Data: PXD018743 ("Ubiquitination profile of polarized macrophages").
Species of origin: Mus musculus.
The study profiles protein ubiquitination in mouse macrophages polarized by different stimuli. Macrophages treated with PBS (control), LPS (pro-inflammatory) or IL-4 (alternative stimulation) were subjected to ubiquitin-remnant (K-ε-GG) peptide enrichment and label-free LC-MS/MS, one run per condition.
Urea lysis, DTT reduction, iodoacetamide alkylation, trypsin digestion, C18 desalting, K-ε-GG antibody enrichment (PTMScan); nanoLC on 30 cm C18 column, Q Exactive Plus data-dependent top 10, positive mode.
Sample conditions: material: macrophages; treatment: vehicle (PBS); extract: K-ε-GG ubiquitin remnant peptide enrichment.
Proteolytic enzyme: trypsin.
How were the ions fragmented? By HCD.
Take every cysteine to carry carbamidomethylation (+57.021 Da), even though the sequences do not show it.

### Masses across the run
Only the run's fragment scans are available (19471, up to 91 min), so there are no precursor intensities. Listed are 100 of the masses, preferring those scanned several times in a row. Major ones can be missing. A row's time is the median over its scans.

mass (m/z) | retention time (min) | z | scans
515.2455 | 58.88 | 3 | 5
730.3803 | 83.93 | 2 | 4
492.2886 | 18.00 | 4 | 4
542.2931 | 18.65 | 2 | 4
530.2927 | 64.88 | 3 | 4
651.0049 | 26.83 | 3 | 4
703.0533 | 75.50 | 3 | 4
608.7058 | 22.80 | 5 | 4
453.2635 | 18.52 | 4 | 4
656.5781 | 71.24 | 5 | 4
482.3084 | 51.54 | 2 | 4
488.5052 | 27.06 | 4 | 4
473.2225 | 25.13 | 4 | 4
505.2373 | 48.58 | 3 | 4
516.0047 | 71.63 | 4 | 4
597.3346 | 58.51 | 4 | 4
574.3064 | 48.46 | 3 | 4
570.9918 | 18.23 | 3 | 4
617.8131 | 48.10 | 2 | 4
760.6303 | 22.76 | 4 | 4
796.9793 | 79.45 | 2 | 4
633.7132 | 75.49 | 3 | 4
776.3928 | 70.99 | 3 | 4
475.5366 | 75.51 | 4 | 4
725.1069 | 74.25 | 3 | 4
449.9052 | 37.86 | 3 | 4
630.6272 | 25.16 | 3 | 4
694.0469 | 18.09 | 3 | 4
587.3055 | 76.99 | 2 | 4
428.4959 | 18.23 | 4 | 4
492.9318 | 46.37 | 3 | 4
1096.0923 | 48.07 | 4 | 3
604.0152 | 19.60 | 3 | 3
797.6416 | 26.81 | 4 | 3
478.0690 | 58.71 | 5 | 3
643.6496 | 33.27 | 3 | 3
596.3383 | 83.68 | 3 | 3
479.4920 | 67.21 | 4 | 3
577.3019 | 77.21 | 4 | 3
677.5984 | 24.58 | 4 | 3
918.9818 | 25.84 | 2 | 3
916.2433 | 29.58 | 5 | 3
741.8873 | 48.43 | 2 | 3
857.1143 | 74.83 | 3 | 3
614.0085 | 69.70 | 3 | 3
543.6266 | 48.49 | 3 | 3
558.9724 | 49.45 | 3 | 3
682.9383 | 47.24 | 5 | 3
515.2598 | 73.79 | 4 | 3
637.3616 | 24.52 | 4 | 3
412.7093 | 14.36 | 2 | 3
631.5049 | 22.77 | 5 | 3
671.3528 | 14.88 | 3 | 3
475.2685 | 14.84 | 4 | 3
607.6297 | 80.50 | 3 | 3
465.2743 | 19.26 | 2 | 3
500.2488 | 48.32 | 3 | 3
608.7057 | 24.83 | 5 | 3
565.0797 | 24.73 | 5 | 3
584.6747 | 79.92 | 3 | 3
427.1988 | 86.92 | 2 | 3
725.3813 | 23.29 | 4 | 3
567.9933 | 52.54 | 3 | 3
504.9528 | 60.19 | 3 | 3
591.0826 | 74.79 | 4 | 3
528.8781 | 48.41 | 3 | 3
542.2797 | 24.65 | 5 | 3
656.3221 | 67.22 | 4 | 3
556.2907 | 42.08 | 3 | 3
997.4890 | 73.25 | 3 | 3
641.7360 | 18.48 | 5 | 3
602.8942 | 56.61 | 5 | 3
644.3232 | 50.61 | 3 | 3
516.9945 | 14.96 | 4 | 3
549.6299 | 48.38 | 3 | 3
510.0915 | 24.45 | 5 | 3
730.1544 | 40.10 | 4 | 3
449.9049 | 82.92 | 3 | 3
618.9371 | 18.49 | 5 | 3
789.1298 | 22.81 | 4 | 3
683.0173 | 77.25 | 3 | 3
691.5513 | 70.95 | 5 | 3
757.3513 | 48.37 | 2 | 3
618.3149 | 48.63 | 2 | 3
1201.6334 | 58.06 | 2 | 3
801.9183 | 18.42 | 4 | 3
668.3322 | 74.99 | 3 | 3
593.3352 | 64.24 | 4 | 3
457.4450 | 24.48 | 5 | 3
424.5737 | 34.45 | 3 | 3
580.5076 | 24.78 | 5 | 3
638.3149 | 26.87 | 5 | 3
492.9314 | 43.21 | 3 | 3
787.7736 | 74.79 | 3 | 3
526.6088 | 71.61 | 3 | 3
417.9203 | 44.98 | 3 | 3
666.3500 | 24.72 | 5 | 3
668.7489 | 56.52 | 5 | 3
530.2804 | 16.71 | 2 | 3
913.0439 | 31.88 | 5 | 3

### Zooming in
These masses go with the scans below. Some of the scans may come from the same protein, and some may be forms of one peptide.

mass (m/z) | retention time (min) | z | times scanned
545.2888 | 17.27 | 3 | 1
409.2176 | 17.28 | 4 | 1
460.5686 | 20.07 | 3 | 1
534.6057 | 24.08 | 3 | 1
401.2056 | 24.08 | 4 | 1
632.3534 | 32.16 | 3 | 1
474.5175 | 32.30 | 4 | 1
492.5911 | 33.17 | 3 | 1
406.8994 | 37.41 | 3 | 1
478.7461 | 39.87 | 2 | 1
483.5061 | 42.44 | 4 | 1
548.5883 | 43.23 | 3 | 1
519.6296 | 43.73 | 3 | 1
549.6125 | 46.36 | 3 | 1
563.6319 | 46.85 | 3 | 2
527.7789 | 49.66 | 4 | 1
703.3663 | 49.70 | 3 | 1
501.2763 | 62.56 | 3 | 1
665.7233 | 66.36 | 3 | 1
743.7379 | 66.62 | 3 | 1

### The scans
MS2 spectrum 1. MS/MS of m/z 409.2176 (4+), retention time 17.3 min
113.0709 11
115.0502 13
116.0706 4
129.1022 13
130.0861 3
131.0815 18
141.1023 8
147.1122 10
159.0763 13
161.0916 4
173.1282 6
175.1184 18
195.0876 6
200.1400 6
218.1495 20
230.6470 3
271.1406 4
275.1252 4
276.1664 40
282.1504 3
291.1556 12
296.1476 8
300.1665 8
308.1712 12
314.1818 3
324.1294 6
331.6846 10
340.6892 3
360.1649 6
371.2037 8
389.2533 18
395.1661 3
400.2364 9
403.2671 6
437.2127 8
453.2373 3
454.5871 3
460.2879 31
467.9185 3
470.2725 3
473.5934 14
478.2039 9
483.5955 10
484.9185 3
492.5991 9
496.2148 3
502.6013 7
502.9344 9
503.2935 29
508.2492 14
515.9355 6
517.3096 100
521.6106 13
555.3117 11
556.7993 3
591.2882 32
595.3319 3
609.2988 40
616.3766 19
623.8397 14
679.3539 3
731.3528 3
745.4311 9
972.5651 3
Candidate: ASTQHHQVK(+114.04)NLTR
Confidence: 0.99
From: Guanine nucleotide-binding protein-like 3-like protein (Gnl3l, Q6PGG6)
Fragment ions: 131.0815 = a2, 159.0763 = b2, 175.1184 = y1, 276.1664 = y2, 389.2533 = y3, 470.2725 = int. QVK(+114.04), 492.5991 = y11^3+, 503.2935 = y4, 521.6106 = y12^3+, 555.3117 = y8^2+, 623.8397 = y9^2+, 679.3539 = y10-17^2+, 745.4311 = y5, 972.5651 = y7

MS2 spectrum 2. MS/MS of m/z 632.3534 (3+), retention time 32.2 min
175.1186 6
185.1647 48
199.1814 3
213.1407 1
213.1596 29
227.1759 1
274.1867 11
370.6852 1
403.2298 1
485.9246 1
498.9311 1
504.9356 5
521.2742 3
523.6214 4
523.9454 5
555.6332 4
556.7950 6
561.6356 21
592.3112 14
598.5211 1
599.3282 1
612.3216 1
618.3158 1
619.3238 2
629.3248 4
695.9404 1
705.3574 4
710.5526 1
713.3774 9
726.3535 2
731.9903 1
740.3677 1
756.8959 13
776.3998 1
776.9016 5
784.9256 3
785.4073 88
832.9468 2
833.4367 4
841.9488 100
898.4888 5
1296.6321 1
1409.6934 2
Candidate: VILGSK(+114.04)AAQQRPEEVR
Confidence: 0.99
From: Dipeptidyl peptidase 3 (Dpp3, Q99KK7)
Fragment ions: 175.1186 = y1, 185.1647 = a2, 199.1814 = int. IL-28, 213.1596 = b2, 227.1759 = int. IL, 274.1867 = y2, 403.2298 = y3, 521.2742 = y8^2+, 556.7950 = y9^2+, 561.6356 = y14^3+, 592.3112 = y10^2+, 599.3282 = y15^3+, 629.3248 = y5, 713.3774 = y11^2+, 756.8959 = y12^2+, 776.3998 = y13-18^2+, 785.4073 = y13^2+, 832.9468 = y14-18^2+, 833.4367 = y14-17^2+, 841.9488 = y14^2+, 898.4888 = y15^2+

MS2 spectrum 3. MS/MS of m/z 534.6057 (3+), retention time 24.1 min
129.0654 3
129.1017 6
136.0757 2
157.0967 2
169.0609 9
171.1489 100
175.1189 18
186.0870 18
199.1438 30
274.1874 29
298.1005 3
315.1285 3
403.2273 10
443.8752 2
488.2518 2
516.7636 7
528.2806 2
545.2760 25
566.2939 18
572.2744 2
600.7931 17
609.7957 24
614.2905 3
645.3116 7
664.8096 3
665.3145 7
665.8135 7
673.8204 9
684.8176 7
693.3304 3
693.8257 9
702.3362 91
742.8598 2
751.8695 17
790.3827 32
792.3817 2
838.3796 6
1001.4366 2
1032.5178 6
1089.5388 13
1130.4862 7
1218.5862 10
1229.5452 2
Candidate: VVGQEGK(+114.04)SHYEVR
Confidence: 0.99
From: Dipeptidyl peptidase 3 (Dpp3, Q99KK7)
Fragment ions: 129.1017 = int. VG-28, 136.0757 = immonium Y, 157.0967 = int. VG, 171.1489 = a2, 175.1189 = y1, 186.0870 = int. GQ, 199.1438 = b2, 274.1874 = y2, 315.1285 = int. GQE, 403.2273 = y3, 516.7636 = y7^2+, 545.2760 = y8^2+, 566.2939 = y4, 600.7931 = y9-18^2+, 609.7957 = y9^2+, 664.8096 = b11^2+, 665.3145 = y10-17^2+, 665.8135 = y10-17^2+ isotope, 673.8204 = y10^2+, 693.3304 = y11-18^2+, 693.8257 = y11-17^2+, 702.3362 = y11^2+, 742.8598 = y12-18^2+, 751.8695 = y12^2+, 790.3827 = y6, 1032.5178 = y7, 1089.5388 = y8, 1218.5862 = y9

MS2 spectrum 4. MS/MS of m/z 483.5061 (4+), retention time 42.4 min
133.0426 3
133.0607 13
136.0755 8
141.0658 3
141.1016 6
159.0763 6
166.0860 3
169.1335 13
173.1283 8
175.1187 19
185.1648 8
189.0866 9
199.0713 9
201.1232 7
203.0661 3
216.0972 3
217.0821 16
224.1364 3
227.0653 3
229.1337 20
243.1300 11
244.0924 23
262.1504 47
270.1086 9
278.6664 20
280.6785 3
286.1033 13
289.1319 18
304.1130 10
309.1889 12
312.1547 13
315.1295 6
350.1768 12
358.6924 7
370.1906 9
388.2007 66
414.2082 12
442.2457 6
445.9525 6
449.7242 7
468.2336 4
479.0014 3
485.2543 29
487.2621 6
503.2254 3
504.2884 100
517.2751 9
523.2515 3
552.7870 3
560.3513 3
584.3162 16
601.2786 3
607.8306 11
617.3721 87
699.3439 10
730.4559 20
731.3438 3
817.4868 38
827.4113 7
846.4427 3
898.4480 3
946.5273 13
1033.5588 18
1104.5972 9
Candidate: CKVPVDQASESLLK(+114.04)SR
Confidence: 0.99
From: Guanine nucleotide-binding protein-like 3-like protein (Gnl3l, Q6PGG6)
Fragment ions: 133.0426 = a1, 141.0658 = int. AS-18, 159.0763 = int. AS, 173.1283 = int. SL-28, 175.1187 = y1, 189.0866 = int. SE-28, 199.0713 = int. SE-18, 201.1232 = int. SL, 216.0972 = int. DQ-28, 217.0821 = int. SE, 243.1300 = b4^2+, 244.0924 = int. DQ, 262.1504 = y2, 286.1033 = int. SES-18, 289.1319 = b2, 304.1130 = int. SES, 309.1889 = y4^2+, 312.1547 = int. PVD, 315.1295 = int. DQA, 350.1768 = b6^2+, 370.1906 = b3-18, 388.2007 = b3, 414.2082 = b7^2+, 449.7242 = b8^2+, 479.0014 = precursor-18^4+, 485.2543 = b4, 487.2621 = y3-17, 504.2884 = y3, 584.3162 = b5, 601.2786 = b11^2+, 607.8306 = y10-18^2+, 617.3721 = y4, 699.3439 = b6, 730.4559 = y5, 817.4868 = y6, 827.4113 = b7, 898.4480 = b8, 946.5273 = y7, 1033.5588 = y8, 1104.5972 = y9

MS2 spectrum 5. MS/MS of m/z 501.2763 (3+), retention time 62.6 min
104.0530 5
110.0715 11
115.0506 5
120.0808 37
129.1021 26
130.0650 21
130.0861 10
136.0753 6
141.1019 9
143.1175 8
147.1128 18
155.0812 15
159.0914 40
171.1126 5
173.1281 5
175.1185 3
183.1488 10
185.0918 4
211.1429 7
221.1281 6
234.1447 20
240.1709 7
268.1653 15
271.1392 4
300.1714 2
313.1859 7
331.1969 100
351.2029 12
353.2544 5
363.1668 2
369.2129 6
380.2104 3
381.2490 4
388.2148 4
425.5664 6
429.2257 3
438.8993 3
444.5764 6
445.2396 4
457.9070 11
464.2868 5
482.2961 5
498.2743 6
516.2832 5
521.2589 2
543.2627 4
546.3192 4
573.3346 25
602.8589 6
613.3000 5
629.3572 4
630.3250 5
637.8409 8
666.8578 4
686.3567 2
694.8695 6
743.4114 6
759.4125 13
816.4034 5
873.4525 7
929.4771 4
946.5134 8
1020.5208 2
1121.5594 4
Candidate: LPGITFNWK(+114.04)PSK
Confidence: 0.99
From: C-type lectin domain family 4 member D (Clec4d, Q9Z2H6)
Fragment ions: 120.0808 = immonium F, 129.1021 = y1-18, 130.0861 = y1-17, 143.1175 = int. GI-28, 147.1128 = y1, 155.0812 = int. PG, 159.0914 = immonium W, 171.1126 = int. GI, 183.1488 = a2, 185.0918 = int. PS, 211.1429 = b2, 234.1447 = y2, 240.1709 = a3, 268.1653 = b3, 313.1859 = y3-18, 331.1969 = y3, 353.2544 = a4, 363.1668 = int. TFN, 369.2129 = int. PGIT, 380.2104 = y5^2+, 381.2490 = b4, 429.2257 = int. WK(+114.04), 464.2868 = b5-18, 482.2961 = b5, 516.2832 = int. PGITF, 543.2627 = int. NWK(+114.04), 573.3346 = y4, 629.3572 = b6, 630.3250 = int. PGITFN, 686.3567 = y11-17^2+, 694.8695 = y11^2+, 743.4114 = b7, 759.4125 = y5, 873.4525 = y6, 929.4771 = b8, 1020.5208 = y7, 1121.5594 = y8

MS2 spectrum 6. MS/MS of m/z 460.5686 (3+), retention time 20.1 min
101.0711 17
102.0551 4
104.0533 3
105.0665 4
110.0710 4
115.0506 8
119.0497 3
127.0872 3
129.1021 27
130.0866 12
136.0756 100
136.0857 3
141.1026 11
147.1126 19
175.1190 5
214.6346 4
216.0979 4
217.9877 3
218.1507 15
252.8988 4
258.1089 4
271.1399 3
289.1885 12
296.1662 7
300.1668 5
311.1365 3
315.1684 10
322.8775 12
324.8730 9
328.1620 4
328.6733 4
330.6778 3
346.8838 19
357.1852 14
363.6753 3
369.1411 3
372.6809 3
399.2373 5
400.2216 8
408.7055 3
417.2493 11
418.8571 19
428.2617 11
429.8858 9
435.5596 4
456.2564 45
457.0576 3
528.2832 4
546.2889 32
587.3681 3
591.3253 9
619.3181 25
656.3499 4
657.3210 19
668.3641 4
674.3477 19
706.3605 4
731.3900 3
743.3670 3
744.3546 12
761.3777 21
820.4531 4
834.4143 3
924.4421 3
Candidate: K(+114.04)GGVYSQEQAAK
Confidence: 0.99
From: Guanine nucleotide-binding protein-like 3-like protein (Gnl3l, Q6PGG6)
Fragment ions: 101.0711 = immonium Q, 102.0551 = immonium E, 115.0506 = int. GG, 129.1021 = y1-18, 130.0866 = y1-17, 136.0756 = immonium Y, 147.1126 = y1, 216.0979 = int. SQ, 218.1507 = y2, 258.1089 = int. QE, 271.1399 = int. QAA, 289.1885 = y3, 300.1668 = b2, 328.6733 = y6-18^2+, 357.1852 = b3, 372.6809 = y7-17^2+, 399.2373 = y4-18, 400.2216 = y4-17, 408.7055 = b7-18^2+, 417.2493 = y4, 428.2617 = a4, 456.2564 = b4, 528.2832 = y5-18, 546.2889 = y5, 591.3253 = a5, 619.3181 = b5, 657.3210 = y6-17, 674.3477 = y6, 706.3605 = b6, 743.3670 = y7-18, 744.3546 = y7-17, 761.3777 = y7, 834.4143 = b7, 924.4421 = y8

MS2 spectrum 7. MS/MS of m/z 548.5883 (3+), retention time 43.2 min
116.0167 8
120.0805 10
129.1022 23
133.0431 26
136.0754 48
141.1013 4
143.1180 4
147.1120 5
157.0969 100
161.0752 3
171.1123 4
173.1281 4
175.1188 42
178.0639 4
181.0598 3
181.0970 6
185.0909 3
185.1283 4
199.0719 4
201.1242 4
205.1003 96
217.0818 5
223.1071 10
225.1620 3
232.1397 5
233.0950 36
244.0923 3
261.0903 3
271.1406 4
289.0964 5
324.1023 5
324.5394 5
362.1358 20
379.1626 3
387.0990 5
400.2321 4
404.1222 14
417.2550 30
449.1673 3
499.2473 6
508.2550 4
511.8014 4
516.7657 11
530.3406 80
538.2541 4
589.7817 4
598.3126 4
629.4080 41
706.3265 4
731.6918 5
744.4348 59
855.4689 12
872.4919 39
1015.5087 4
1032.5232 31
Candidate: TMESYCQDVLK(+114.04)R
Confidence: 0.99
From: Guanine nucleotide-binding protein-like 3-like protein (Gnl3l, Q6PGG6)
Fragment ions: 133.0431 = immonium C(cam), 136.0754 = immonium Y, 175.1188 = y1, 199.0719 = int. ES-18, 205.1003 = a2, 217.0818 = int. ES, 233.0950 = b2, 244.0923 = int. QD, 261.0903 = int. ME, 289.0964 = int. CQ, 324.1023 = int. YC, 362.1358 = b3, 400.2321 = y2-17, 404.1222 = int. CQD, 417.2550 = y2, 449.1673 = b4, 508.2550 = y7-17^2+, 516.7657 = y7^2+, 530.3406 = y3, 589.7817 = y8-17^2+, 629.4080 = y4, 744.4348 = y5, 855.4689 = y6-17, 872.4919 = y6, 1032.5232 = y7

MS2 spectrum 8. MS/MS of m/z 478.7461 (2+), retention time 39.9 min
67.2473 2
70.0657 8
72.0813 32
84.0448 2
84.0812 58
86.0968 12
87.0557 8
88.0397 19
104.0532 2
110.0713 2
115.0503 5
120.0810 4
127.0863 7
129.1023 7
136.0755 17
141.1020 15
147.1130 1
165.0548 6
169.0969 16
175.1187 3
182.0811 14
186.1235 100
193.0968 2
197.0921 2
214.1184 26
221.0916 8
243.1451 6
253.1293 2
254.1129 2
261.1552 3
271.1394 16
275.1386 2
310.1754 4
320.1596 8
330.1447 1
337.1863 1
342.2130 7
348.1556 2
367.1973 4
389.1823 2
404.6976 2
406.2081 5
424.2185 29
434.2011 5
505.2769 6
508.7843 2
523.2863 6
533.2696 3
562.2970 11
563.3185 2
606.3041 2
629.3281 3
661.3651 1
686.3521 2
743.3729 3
Candidate: NVGYVK(+114.04)Y
Confidence: 0.99
From: RNA-binding protein 45 (Rbm45, Q8BHN5)
Fragment ions: 72.0813 = immonium V, 87.0557 = a1, 136.0755 = immonium Y, 182.0811 = y1, 186.1235 = a2, 193.0968 = int. GY-28, 197.0921 = b2-17, 214.1184 = b2, 221.0916 = int. GY, 243.1451 = a3, 253.1293 = b3-18, 254.1129 = b3-17, 271.1394 = b3, 320.1596 = int. VGY, 342.2130 = int. VK(+114.04), 406.2081 = y2-18, 424.2185 = y2, 434.2011 = b4, 505.2769 = y3-18, 523.2863 = y3, 533.2696 = b5, 562.2970 = int. GYVK(+114.04), 686.3521 = y4, 743.3729 = y5

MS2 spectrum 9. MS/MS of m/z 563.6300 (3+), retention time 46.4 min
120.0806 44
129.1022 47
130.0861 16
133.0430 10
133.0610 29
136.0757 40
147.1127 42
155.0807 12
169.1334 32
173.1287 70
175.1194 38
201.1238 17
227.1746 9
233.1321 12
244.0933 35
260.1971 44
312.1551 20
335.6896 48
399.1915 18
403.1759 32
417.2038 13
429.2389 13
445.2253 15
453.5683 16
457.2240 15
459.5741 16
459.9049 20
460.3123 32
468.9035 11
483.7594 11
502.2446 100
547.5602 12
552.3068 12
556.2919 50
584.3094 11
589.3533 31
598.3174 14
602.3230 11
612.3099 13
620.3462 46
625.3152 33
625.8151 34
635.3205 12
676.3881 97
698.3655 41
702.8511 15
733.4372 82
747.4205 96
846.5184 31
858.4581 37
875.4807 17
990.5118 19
Candidate: CK(+114.04)VPVDQASESLLK selected as M+1
Confidence: 0.99
From: Guanine nucleotide-binding protein-like 3-like protein (Gnl3l, Q6PGG6)
Fragment ions: 129.1022 = y1-18, 130.0861 = y1-17, 133.0430 = a1, 147.1127 = y1, 260.1971 = y2, 312.1551 = int. PVD, 403.1759 = b2, 429.2389 = y8-18^2+, 460.3123 = y4, 502.2446 = b3, 589.3533 = y5, 676.3881 = y6, 698.3655 = b5, 747.4205 = y7, 858.4581 = y8-17, 875.4807 = y8, 990.5118 = y9

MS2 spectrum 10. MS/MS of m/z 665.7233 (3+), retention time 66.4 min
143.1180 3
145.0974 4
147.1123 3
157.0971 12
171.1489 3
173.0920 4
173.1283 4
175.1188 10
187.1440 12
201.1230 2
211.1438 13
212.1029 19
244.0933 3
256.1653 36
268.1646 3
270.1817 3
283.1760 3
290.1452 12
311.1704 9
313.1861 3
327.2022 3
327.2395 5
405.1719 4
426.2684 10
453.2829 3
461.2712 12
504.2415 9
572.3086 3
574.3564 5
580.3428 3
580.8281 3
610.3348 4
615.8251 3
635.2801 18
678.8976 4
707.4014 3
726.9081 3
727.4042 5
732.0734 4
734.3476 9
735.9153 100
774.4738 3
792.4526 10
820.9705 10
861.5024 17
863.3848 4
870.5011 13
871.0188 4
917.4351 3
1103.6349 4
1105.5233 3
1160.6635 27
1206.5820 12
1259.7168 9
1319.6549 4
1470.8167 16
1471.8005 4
Candidate: VGVVGLPNVGK(+114.04)SSLINSLK
Confidence: 0.99
From: Guanine nucleotide-binding protein-like 3-like protein (Gnl3l, Q6PGG6)
Fragment ions: 147.1123 = y1, 157.0971 = b2, 173.1283 = int. SL-28, 201.1230 = int. SL, 211.1438 = int. LP, 212.1029 = int. PN, 256.1653 = b3, 268.1646 = int. GLP, 270.1817 = int. VGL, 311.1704 = int. PNV, 313.1861 = int. GVVG, 461.2712 = y4, 574.3564 = y5, 580.8281 = y10^2+, 726.9081 = y13-18^2+, 727.4042 = y13-17^2+, 735.9153 = y13^2+, 774.4738 = y7, 792.4526 = y14^2+, 820.9705 = y15^2+, 861.5024 = y8, 870.5011 = y16^2+, 1103.6349 = y9, 1160.6635 = y10, 1259.7168 = y11, 1470.8167 = y13

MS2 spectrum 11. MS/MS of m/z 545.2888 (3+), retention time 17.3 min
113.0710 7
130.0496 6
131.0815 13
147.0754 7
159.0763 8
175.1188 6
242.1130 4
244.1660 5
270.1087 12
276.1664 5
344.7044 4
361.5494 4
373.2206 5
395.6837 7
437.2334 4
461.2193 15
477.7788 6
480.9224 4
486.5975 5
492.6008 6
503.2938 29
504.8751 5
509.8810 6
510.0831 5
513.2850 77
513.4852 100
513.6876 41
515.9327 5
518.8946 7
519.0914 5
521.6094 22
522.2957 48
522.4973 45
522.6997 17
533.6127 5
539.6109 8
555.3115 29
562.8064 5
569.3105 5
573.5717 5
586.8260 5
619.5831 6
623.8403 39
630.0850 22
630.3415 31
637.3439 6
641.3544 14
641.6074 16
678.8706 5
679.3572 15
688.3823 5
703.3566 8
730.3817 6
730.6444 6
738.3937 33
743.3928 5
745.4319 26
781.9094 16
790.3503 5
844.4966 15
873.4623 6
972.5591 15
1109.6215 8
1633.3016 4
Same neutral mass as scan 1, at another charge and at about the same time. Recurring here: that scan's y2, y4, y5, y7, y8^2+, y9^2+, y11^3+ and y12^3+.
Candidate: ASTQHHQVK(+114.04)NLTR
Confidence: 0.99
From: Guanine nucleotide-binding protein-like 3-like protein (Gnl3l, Q6PGG6)
Fragment ions: 131.0815 = a2, 159.0763 = b2, 175.1188 = y1, 242.1130 = b3-18, 276.1664 = y2, 373.2206 = y5^2+, 395.6837 = b7^2+, 477.7788 = y7-18^2+, 492.6008 = y11^3+, 503.2938 = y4, 521.6094 = y12^3+, 539.6109 = precursor-17^3+, 555.3115 = y8^2+, 623.8403 = y9^2+, 678.8706 = y10-18^2+, 679.3572 = y10-17^2+, 738.3937 = y11^2+, 745.4319 = y5, 781.9094 = y12^2+, 844.4966 = y6, 972.5591 = y7, 1109.6215 = y8

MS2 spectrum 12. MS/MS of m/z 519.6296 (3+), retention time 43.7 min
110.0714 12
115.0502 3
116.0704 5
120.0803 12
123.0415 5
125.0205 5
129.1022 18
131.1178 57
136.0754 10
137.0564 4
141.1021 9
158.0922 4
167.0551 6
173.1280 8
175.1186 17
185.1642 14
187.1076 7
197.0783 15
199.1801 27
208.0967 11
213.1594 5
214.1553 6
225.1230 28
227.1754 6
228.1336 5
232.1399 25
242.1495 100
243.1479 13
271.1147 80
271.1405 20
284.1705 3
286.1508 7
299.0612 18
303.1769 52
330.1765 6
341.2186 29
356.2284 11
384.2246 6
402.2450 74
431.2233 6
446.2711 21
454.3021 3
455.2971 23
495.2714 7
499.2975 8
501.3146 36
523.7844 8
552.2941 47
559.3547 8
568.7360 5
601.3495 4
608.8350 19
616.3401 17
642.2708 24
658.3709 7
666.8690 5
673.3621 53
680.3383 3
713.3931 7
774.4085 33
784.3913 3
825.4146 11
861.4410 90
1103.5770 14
Candidate: LQVLK(+114.04)STGDVVAGR
Confidence: 0.99
From: Dipeptidyl peptidase 3 (Dpp3, Q99KK7)
Fragment ions: 158.0922 = y1-17, 175.1186 = y1, 185.1642 = int. VL-28, 213.1594 = int. VL, 214.1553 = a2, 225.1230 = b2-17, 228.1336 = int. QV, 232.1399 = y2, 242.1495 = b2, 286.1508 = y3-17, 303.1769 = y3, 330.1765 = int. K(+114.04)S, 341.2186 = b3, 356.2284 = int. LK(+114.04), 402.2450 = y4, 431.2233 = y9^2+, 454.3021 = b4, 455.2971 = int. VLK(+114.04), 501.3146 = y5, 552.2941 = y10^2+, 608.8350 = y11^2+, 616.3401 = y6, 658.3709 = y12^2+, 673.3621 = y7, 713.3931 = y13-18^2+, 774.4085 = y8, 861.4410 = y9, 1103.5770 = y10

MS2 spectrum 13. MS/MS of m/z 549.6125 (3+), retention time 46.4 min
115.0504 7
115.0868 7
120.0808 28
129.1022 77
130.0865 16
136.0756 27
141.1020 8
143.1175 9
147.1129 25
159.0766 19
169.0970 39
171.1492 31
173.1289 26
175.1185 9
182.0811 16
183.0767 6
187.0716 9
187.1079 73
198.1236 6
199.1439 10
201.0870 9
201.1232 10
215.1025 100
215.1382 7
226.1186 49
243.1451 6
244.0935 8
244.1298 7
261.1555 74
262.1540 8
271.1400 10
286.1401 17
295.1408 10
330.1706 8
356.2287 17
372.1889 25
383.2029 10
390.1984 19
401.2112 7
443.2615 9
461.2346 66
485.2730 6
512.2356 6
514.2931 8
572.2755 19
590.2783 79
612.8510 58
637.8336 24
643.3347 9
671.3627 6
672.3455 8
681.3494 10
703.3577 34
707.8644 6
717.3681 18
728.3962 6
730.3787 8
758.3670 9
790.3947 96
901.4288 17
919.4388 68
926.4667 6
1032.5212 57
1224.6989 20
Candidate: VDASK(+114.04)LESLEAENK
Confidence: 0.99
From: Kinetochore protein NDC80 homolog (Ndc80, Q9D0F1)
Fragment ions: 129.1022 = y1-18, 130.0865 = y1-17, 147.1129 = y1, 159.0766 = int. AS, 173.1289 = int. SL-28, 183.0767 = int. EA-18, 187.0716 = int. DA, 187.1079 = a2, 201.0870 = int. EA, 201.1232 = int. SL, 215.1025 = b2, 243.1451 = y2-18, 244.0935 = int. EN, 244.1298 = y2-17, 261.1555 = y2, 286.1401 = b3, 356.2287 = int. K(+114.04)L, 372.1889 = y3-18, 383.2029 = int. ASK(+114.04)-18, 390.1984 = y3, 401.2112 = int. ASK(+114.04), 443.2615 = int. SK(+114.04)L, 461.2346 = y4, 485.2730 = int. K(+114.04)LE, 590.2783 = y5, 637.8336 = y10^2+, 672.3455 = y11-18^2+, 681.3494 = y11^2+, 703.3577 = y6, 707.8644 = y12-18^2+, 728.3962 = b6, 790.3947 = y7, 901.4288 = y8-18, 919.4388 = y8, 926.4667 = b8-18, 1032.5212 = y9

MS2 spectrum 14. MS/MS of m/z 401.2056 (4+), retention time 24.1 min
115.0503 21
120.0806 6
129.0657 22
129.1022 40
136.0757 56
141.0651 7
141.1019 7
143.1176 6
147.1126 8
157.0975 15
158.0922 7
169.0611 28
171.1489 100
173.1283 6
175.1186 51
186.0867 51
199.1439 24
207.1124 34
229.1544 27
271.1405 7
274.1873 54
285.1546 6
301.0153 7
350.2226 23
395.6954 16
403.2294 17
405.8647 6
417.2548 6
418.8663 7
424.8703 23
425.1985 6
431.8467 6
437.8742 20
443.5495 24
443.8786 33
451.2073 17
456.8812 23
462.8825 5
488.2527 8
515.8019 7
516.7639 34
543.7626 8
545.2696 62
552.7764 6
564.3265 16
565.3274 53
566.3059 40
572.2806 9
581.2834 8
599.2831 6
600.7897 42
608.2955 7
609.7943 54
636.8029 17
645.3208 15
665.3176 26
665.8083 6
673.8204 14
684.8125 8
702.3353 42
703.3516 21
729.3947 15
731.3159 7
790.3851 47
Same neutral mass as scan 3, at another charge and at about the same time. The peaks in common include that scan's y2, y3, y6, y7^2+, y8^2+, y9^2+, y10^2+ and y11^2+.
Candidate: VVGQEGK(+114.04)SHYEVR
Confidence: 0.99
From: Dipeptidyl peptidase 3 (Dpp3, Q99KK7)
Fragment ions: 129.1022 = int. VG-28, 136.0757 = immonium Y, 157.0975 = int. VG, 158.0922 = y1-17, 171.1489 = a2, 175.1186 = y1, 186.0867 = int. GQ, 199.1439 = b2, 274.1873 = y2, 285.1546 = int. VGQ, 395.6954 = y6^2+, 403.2294 = y3, 443.5495 = b11^3+, 516.7639 = y7^2+, 545.2696 = y8^2+, 600.7897 = y9-18^2+, 609.7943 = y9^2+, 665.3176 = y10-17^2+, 673.8204 = y10^2+, 702.3353 = y11^2+, 703.3516 = y5, 790.3851 = y6

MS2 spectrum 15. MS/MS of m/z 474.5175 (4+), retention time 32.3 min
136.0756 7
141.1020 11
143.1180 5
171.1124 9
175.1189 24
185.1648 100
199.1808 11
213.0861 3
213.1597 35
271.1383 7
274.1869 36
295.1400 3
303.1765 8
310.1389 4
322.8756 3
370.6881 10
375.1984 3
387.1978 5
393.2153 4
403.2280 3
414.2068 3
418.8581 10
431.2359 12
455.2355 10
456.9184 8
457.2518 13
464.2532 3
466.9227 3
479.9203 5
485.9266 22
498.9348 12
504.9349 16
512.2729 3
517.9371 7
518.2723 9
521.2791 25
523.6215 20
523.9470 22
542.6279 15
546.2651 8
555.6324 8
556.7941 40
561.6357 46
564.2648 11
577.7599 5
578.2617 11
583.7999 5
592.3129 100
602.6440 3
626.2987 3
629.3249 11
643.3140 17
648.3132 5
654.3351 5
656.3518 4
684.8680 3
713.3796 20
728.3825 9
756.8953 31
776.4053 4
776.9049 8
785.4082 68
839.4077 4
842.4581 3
Same neutral mass as scan 2, at another charge and at about the same time. Shared peaks include scan 2's y5, y8^2+, y9^2+, y10^2+, y11^2+, y12^2+, y13^2+ and y14^3+.
Candidate: VILGSK(+114.04)AAQQRPEEVR
Confidence: 0.99
From: Dipeptidyl peptidase 3 (Dpp3, Q99KK7)
Fragment ions: 143.1180 = int. LG-28, 171.1124 = int. LG, 175.1189 = y1, 185.1648 = a2, 213.1597 = b2, 271.1383 = int. AAQ, 274.1869 = y2, 387.1978 = int. GSK(+114.04), 393.2153 = y6^2+, 403.2280 = y3, 457.2518 = y7^2+, 504.9349 = y12^3+, 512.2729 = y8-18^2+, 521.2791 = y8^2+, 523.9470 = y13^3+, 556.7941 = y9^2+, 561.6357 = y14^3+, 583.7999 = y10-17^2+, 592.3129 = y10^2+, 629.3249 = y5, 713.3796 = y11^2+, 756.8953 = y12^2+, 776.4053 = y13-18^2+, 785.4082 = y13^2+

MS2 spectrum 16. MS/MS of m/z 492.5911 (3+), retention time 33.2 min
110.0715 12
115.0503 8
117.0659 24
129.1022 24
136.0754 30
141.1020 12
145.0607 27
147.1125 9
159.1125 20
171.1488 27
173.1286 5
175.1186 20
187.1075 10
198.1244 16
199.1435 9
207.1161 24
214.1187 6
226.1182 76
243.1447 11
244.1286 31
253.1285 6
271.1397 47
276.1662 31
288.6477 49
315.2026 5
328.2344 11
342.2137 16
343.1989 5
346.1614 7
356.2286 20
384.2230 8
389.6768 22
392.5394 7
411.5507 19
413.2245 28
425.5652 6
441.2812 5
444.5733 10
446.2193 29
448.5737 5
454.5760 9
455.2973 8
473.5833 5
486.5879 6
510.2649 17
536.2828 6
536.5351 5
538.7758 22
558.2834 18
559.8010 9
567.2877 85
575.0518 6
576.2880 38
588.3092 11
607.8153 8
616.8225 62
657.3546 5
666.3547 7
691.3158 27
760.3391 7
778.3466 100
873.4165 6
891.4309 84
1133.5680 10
Candidate: GSVVK(+114.04)LSDYHTR
Confidence: 0.99
From: C-type lectin domain family 4 member D (Clec4d, Q9Z2H6)
Fragment ions: 110.0715 = immonium H, 117.0659 = a2, 136.0754 = immonium Y, 145.0607 = b2, 159.1125 = int. SV-28, 171.1488 = int. VV-28, 175.1186 = y1, 187.1075 = int. SV, 199.1435 = int. VV, 207.1161 = y3^2+, 226.1182 = b3-18, 244.1286 = b3, 276.1662 = y2, 288.6477 = y4^2+, 315.2026 = a4, 328.2344 = int. K(+114.04)L-28, 342.2137 = int. VK(+114.04), 343.1989 = b4, 346.1614 = y5^2+, 356.2286 = int. K(+114.04)L, 384.2230 = b7-18^2+, 389.6768 = y6^2+, 411.5507 = y9^3+, 413.2245 = y3, 441.2812 = int. VVK(+114.04), 444.5733 = y10^3+, 446.2193 = y7^2+, 455.2973 = int. VK(+114.04)L, 473.5833 = y11^3+, 486.5879 = precursor-18^3+, 558.2834 = y4-18, 567.2877 = y8^2+, 576.2880 = y4, 607.8153 = y9-18^2+, 616.8225 = y9^2+, 657.3546 = y10-18^2+, 666.3547 = y10^2+, 691.3158 = y5, 760.3391 = y6-18, 778.3466 = y6, 873.4165 = y7-18, 891.4309 = y7, 1133.5680 = y8

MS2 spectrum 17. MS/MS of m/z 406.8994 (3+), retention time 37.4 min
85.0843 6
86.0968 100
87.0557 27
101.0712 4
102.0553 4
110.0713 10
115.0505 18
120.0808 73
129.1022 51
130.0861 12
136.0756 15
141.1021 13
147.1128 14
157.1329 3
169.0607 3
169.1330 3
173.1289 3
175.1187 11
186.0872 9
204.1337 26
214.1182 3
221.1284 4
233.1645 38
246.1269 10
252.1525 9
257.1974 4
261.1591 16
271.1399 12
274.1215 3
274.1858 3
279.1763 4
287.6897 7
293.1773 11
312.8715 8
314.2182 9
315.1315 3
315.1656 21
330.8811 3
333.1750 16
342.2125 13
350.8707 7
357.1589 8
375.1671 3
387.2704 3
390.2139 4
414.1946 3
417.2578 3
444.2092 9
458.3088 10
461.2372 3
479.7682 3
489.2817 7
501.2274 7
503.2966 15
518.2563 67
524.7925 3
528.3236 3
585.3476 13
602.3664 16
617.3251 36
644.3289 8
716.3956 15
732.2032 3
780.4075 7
Candidate: LFK(+114.04)VVGQEGK
Confidence: 0.99
From: Dipeptidyl peptidase 3 (Dpp3, Q99KK7)
Fragment ions: 86.0968 = immonium L/I, 101.0712 = immonium Q, 102.0553 = immonium E, 120.0808 = immonium F, 129.1022 = y1-18, 130.0861 = y1-17, 147.1128 = y1, 186.0872 = int. GQ, 204.1337 = y2, 233.1645 = a2, 252.1525 = b3^2+, 261.1591 = b2, 293.1773 = b4-17^2+, 315.1315 = int. GQE, 315.1656 = y3-18, 333.1750 = y3, 342.2125 = b5-18^2+, 390.2139 = int. FK(+114.04), 414.1946 = int. VGQE, 444.2092 = y4-17, 461.2372 = y4, 479.7682 = y8^2+, 489.2817 = int. FK(+114.04)V, 501.2274 = y5-17, 503.2966 = b3, 518.2563 = y5, 602.3664 = b4, 617.3251 = y6, 716.3956 = y7

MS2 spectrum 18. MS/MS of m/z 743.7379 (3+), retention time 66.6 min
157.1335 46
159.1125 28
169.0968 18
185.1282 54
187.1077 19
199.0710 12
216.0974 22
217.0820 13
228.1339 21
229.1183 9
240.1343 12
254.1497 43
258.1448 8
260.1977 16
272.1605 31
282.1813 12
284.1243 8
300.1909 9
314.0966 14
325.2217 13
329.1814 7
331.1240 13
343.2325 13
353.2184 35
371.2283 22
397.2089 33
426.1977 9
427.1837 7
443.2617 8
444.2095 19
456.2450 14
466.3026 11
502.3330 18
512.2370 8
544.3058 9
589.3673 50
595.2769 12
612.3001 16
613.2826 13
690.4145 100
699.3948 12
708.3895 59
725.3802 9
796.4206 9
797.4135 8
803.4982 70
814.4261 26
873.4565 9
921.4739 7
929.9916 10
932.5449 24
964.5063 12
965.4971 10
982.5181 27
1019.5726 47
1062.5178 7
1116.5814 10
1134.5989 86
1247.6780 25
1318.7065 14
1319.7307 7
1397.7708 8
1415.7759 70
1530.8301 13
Candidate: LASVLNTDPALDSELTSK(+114.04)LK
Confidence: 0.99
From: Dipeptidyl peptidase 3 (Dpp3, Q99KK7)
Fragment ions: 157.1335 = a2, 159.1125 = int. SV-28, 169.0968 = int. PA, 185.1282 = b2, 187.1077 = int. SV, 199.0710 = int. TD-18, 216.0974 = int. NT, 217.0820 = int. TD, 228.1339 = int. LN, 229.1183 = int. LD, 240.1343 = int. ASV-18, 254.1497 = b3-18, 258.1448 = int. ASV, 260.1977 = y2, 272.1605 = b3, 282.1813 = int. PAL, 284.1243 = int. DPA, 300.1909 = int. SVL, 329.1814 = int. LNT, 331.1240 = int. NTD, 343.2325 = a4, 353.2184 = b4-18, 371.2283 = b4, 397.2089 = int. DPAL, 443.2617 = int. SK(+114.04)L, 444.2095 = int. LNTD, 466.3026 = b5-18, 502.3330 = y3, 544.3058 = int. LTSK(+114.04), 589.3673 = y4, 613.2826 = int. PALDSE, 690.4145 = y5, 699.3948 = b7, 708.3895 = y12^2+, 796.4206 = b8-18, 797.4135 = b8-17, 803.4982 = y6, 814.4261 = b8, 873.4565 = y15^2+, 921.4739 = y16-17^2+, 929.9916 = y16^2+, 932.5449 = y7, 964.5063 = b10-18, 965.4971 = b10-17, 982.5181 = b10, 1019.5726 = y8, 1116.5814 = y9-18, 1134.5989 = y9, 1247.6780 = y10, 1318.7065 = y11, 1397.7708 = y12-18, 1415.7759 = y12

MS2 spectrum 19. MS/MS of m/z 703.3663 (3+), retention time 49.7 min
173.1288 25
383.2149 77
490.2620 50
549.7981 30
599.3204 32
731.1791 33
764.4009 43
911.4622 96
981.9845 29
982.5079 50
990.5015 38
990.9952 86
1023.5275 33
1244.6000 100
Candidate: KPISTHTVDFAFNK(+114.04)FNK
Confidence: 0.50
Runners-up: KPISTHTVDFAFNKFNK(+114.04), 0.35
Same sequence; the site is what is uncertain.
From: Integrin beta (Itgb5, Q6PE70)
Fragment ions for the first candidate: 383.2149 = b7^2+, 490.2620 = b9^2+, 599.3204 = b11^2+, 764.4009 = y5, 911.4622 = y6, 981.9845 = y16-17^2+, 982.5079 = y7, 990.5015 = y16^2+, 990.9952 = y16^2+ isotope, 1244.6000 = y9

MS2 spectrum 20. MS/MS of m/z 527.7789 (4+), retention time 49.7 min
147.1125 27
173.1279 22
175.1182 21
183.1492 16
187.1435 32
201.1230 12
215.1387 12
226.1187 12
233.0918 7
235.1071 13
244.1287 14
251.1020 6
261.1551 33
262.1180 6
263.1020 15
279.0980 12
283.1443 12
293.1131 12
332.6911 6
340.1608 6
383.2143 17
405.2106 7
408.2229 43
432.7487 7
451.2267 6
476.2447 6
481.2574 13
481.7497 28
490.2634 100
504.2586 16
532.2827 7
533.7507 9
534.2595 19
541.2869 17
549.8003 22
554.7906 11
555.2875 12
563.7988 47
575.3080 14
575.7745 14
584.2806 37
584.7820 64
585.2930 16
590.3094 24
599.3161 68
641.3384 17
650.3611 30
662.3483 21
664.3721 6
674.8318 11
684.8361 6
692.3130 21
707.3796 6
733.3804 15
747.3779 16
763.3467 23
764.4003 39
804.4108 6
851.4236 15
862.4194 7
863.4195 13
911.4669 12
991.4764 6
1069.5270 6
Candidate: KPISTHTVDFAFNK(+114.04)FNK
Confidence: 0.99
From: Integrin beta (Itgb5, Q6PE70)
Fragment ions: 147.1125 = y1, 173.1279 = int. IS-28, 201.1230 = int. IS, 235.1071 = int. DF-28, 244.1287 = y2-17, 261.1551 = y2, 262.1180 = int. FN, 263.1020 = int. DF, 332.6911 = b6^2+, 340.1608 = int. THT, 383.2143 = b7^2+, 408.2229 = y3, 432.7487 = b8^2+, 481.2574 = b9-18^2+, 481.7497 = b9-17^2+, 490.2634 = b9^2+, 504.2586 = int. FNK(+114.04), 554.7906 = b10-18^2+, 555.2875 = b10-17^2+, 563.7988 = b10^2+, 590.3094 = b11-18^2+, 599.3161 = b11^2+, 650.3611 = y4, 664.3721 = b6, 747.3779 = y5-17, 764.4003 = y5, 911.4669 = y6

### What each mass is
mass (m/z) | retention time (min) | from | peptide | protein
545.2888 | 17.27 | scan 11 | ASTQHHQVK(+114.04)NLTR | Gnl3l
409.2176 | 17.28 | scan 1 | ASTQHHQVK(+114.04)NLTR | Gnl3l
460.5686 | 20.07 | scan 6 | K(+114.04)GGVYSQEQAAK | Gnl3l
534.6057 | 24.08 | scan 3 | VVGQEGK(+114.04)SHYEVR | Dpp3
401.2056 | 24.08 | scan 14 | VVGQEGK(+114.04)SHYEVR | Dpp3
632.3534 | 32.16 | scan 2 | VILGSK(+114.04)AAQQRPEEVR | Dpp3
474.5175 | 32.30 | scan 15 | VILGSK(+114.04)AAQQRPEEVR | Dpp3
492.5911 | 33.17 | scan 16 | GSVVK(+114.04)LSDYHTR | Clec4d
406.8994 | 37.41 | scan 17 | LFK(+114.04)VVGQEGK | Dpp3
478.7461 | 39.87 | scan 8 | NVGYVK(+114.04)Y | Rbm45
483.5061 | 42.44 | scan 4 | CKVPVDQASESLLK(+114.04)SR | Gnl3l
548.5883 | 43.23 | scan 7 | TMESYCQDVLK(+114.04)R | Gnl3l
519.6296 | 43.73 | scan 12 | LQVLK(+114.04)STGDVVAGR | Dpp3
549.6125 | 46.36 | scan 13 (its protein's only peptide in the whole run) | VDASK(+114.04)LESLEAENK | Ndc80 (rests on one peptide)
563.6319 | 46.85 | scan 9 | CK(+114.04)VPVDQASESLLK selected as M+1 | Gnl3l
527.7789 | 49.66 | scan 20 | KPISTHTVDFAFNK(+114.04)FNK | Itgb5
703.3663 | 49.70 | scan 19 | KPISTHTVDFAFNK(+114.04)FNK (site uncertain) | Itgb5
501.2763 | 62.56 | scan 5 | LPGITFNWK(+114.04)PSK | Clec4d
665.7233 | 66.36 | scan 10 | VGVVGLPNVGK(+114.04)SSLINSLK | Gnl3l
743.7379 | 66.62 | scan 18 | LASVLNTDPALDSELTSK(+114.04)LK | Dpp3

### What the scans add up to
- Scans 1, 4, 6, 7, 9, 10 and 11: 6 peptides of Guanine nucleotide-binding protein-like 3-like protein (Gnl3l, Q6PGG6). These scans cover residues 77-88, 194-222, 249-267 and 369-380 of its 577 residues.
- Scans 2, 3, 12, 14, 15, 17 and 18: 5 peptides of Dipeptidyl peptidase 3 (Dpp3, Q99KK7). These scans cover residues 126-141, 200-235 and 625-638 of its 738 residues.
- Scans 5 and 16: 2 peptides of C-type lectin domain family 4 member D (Clec4d, Q9Z2H6). These scans cover residues 52-63 and 208-219 of its 219 residues.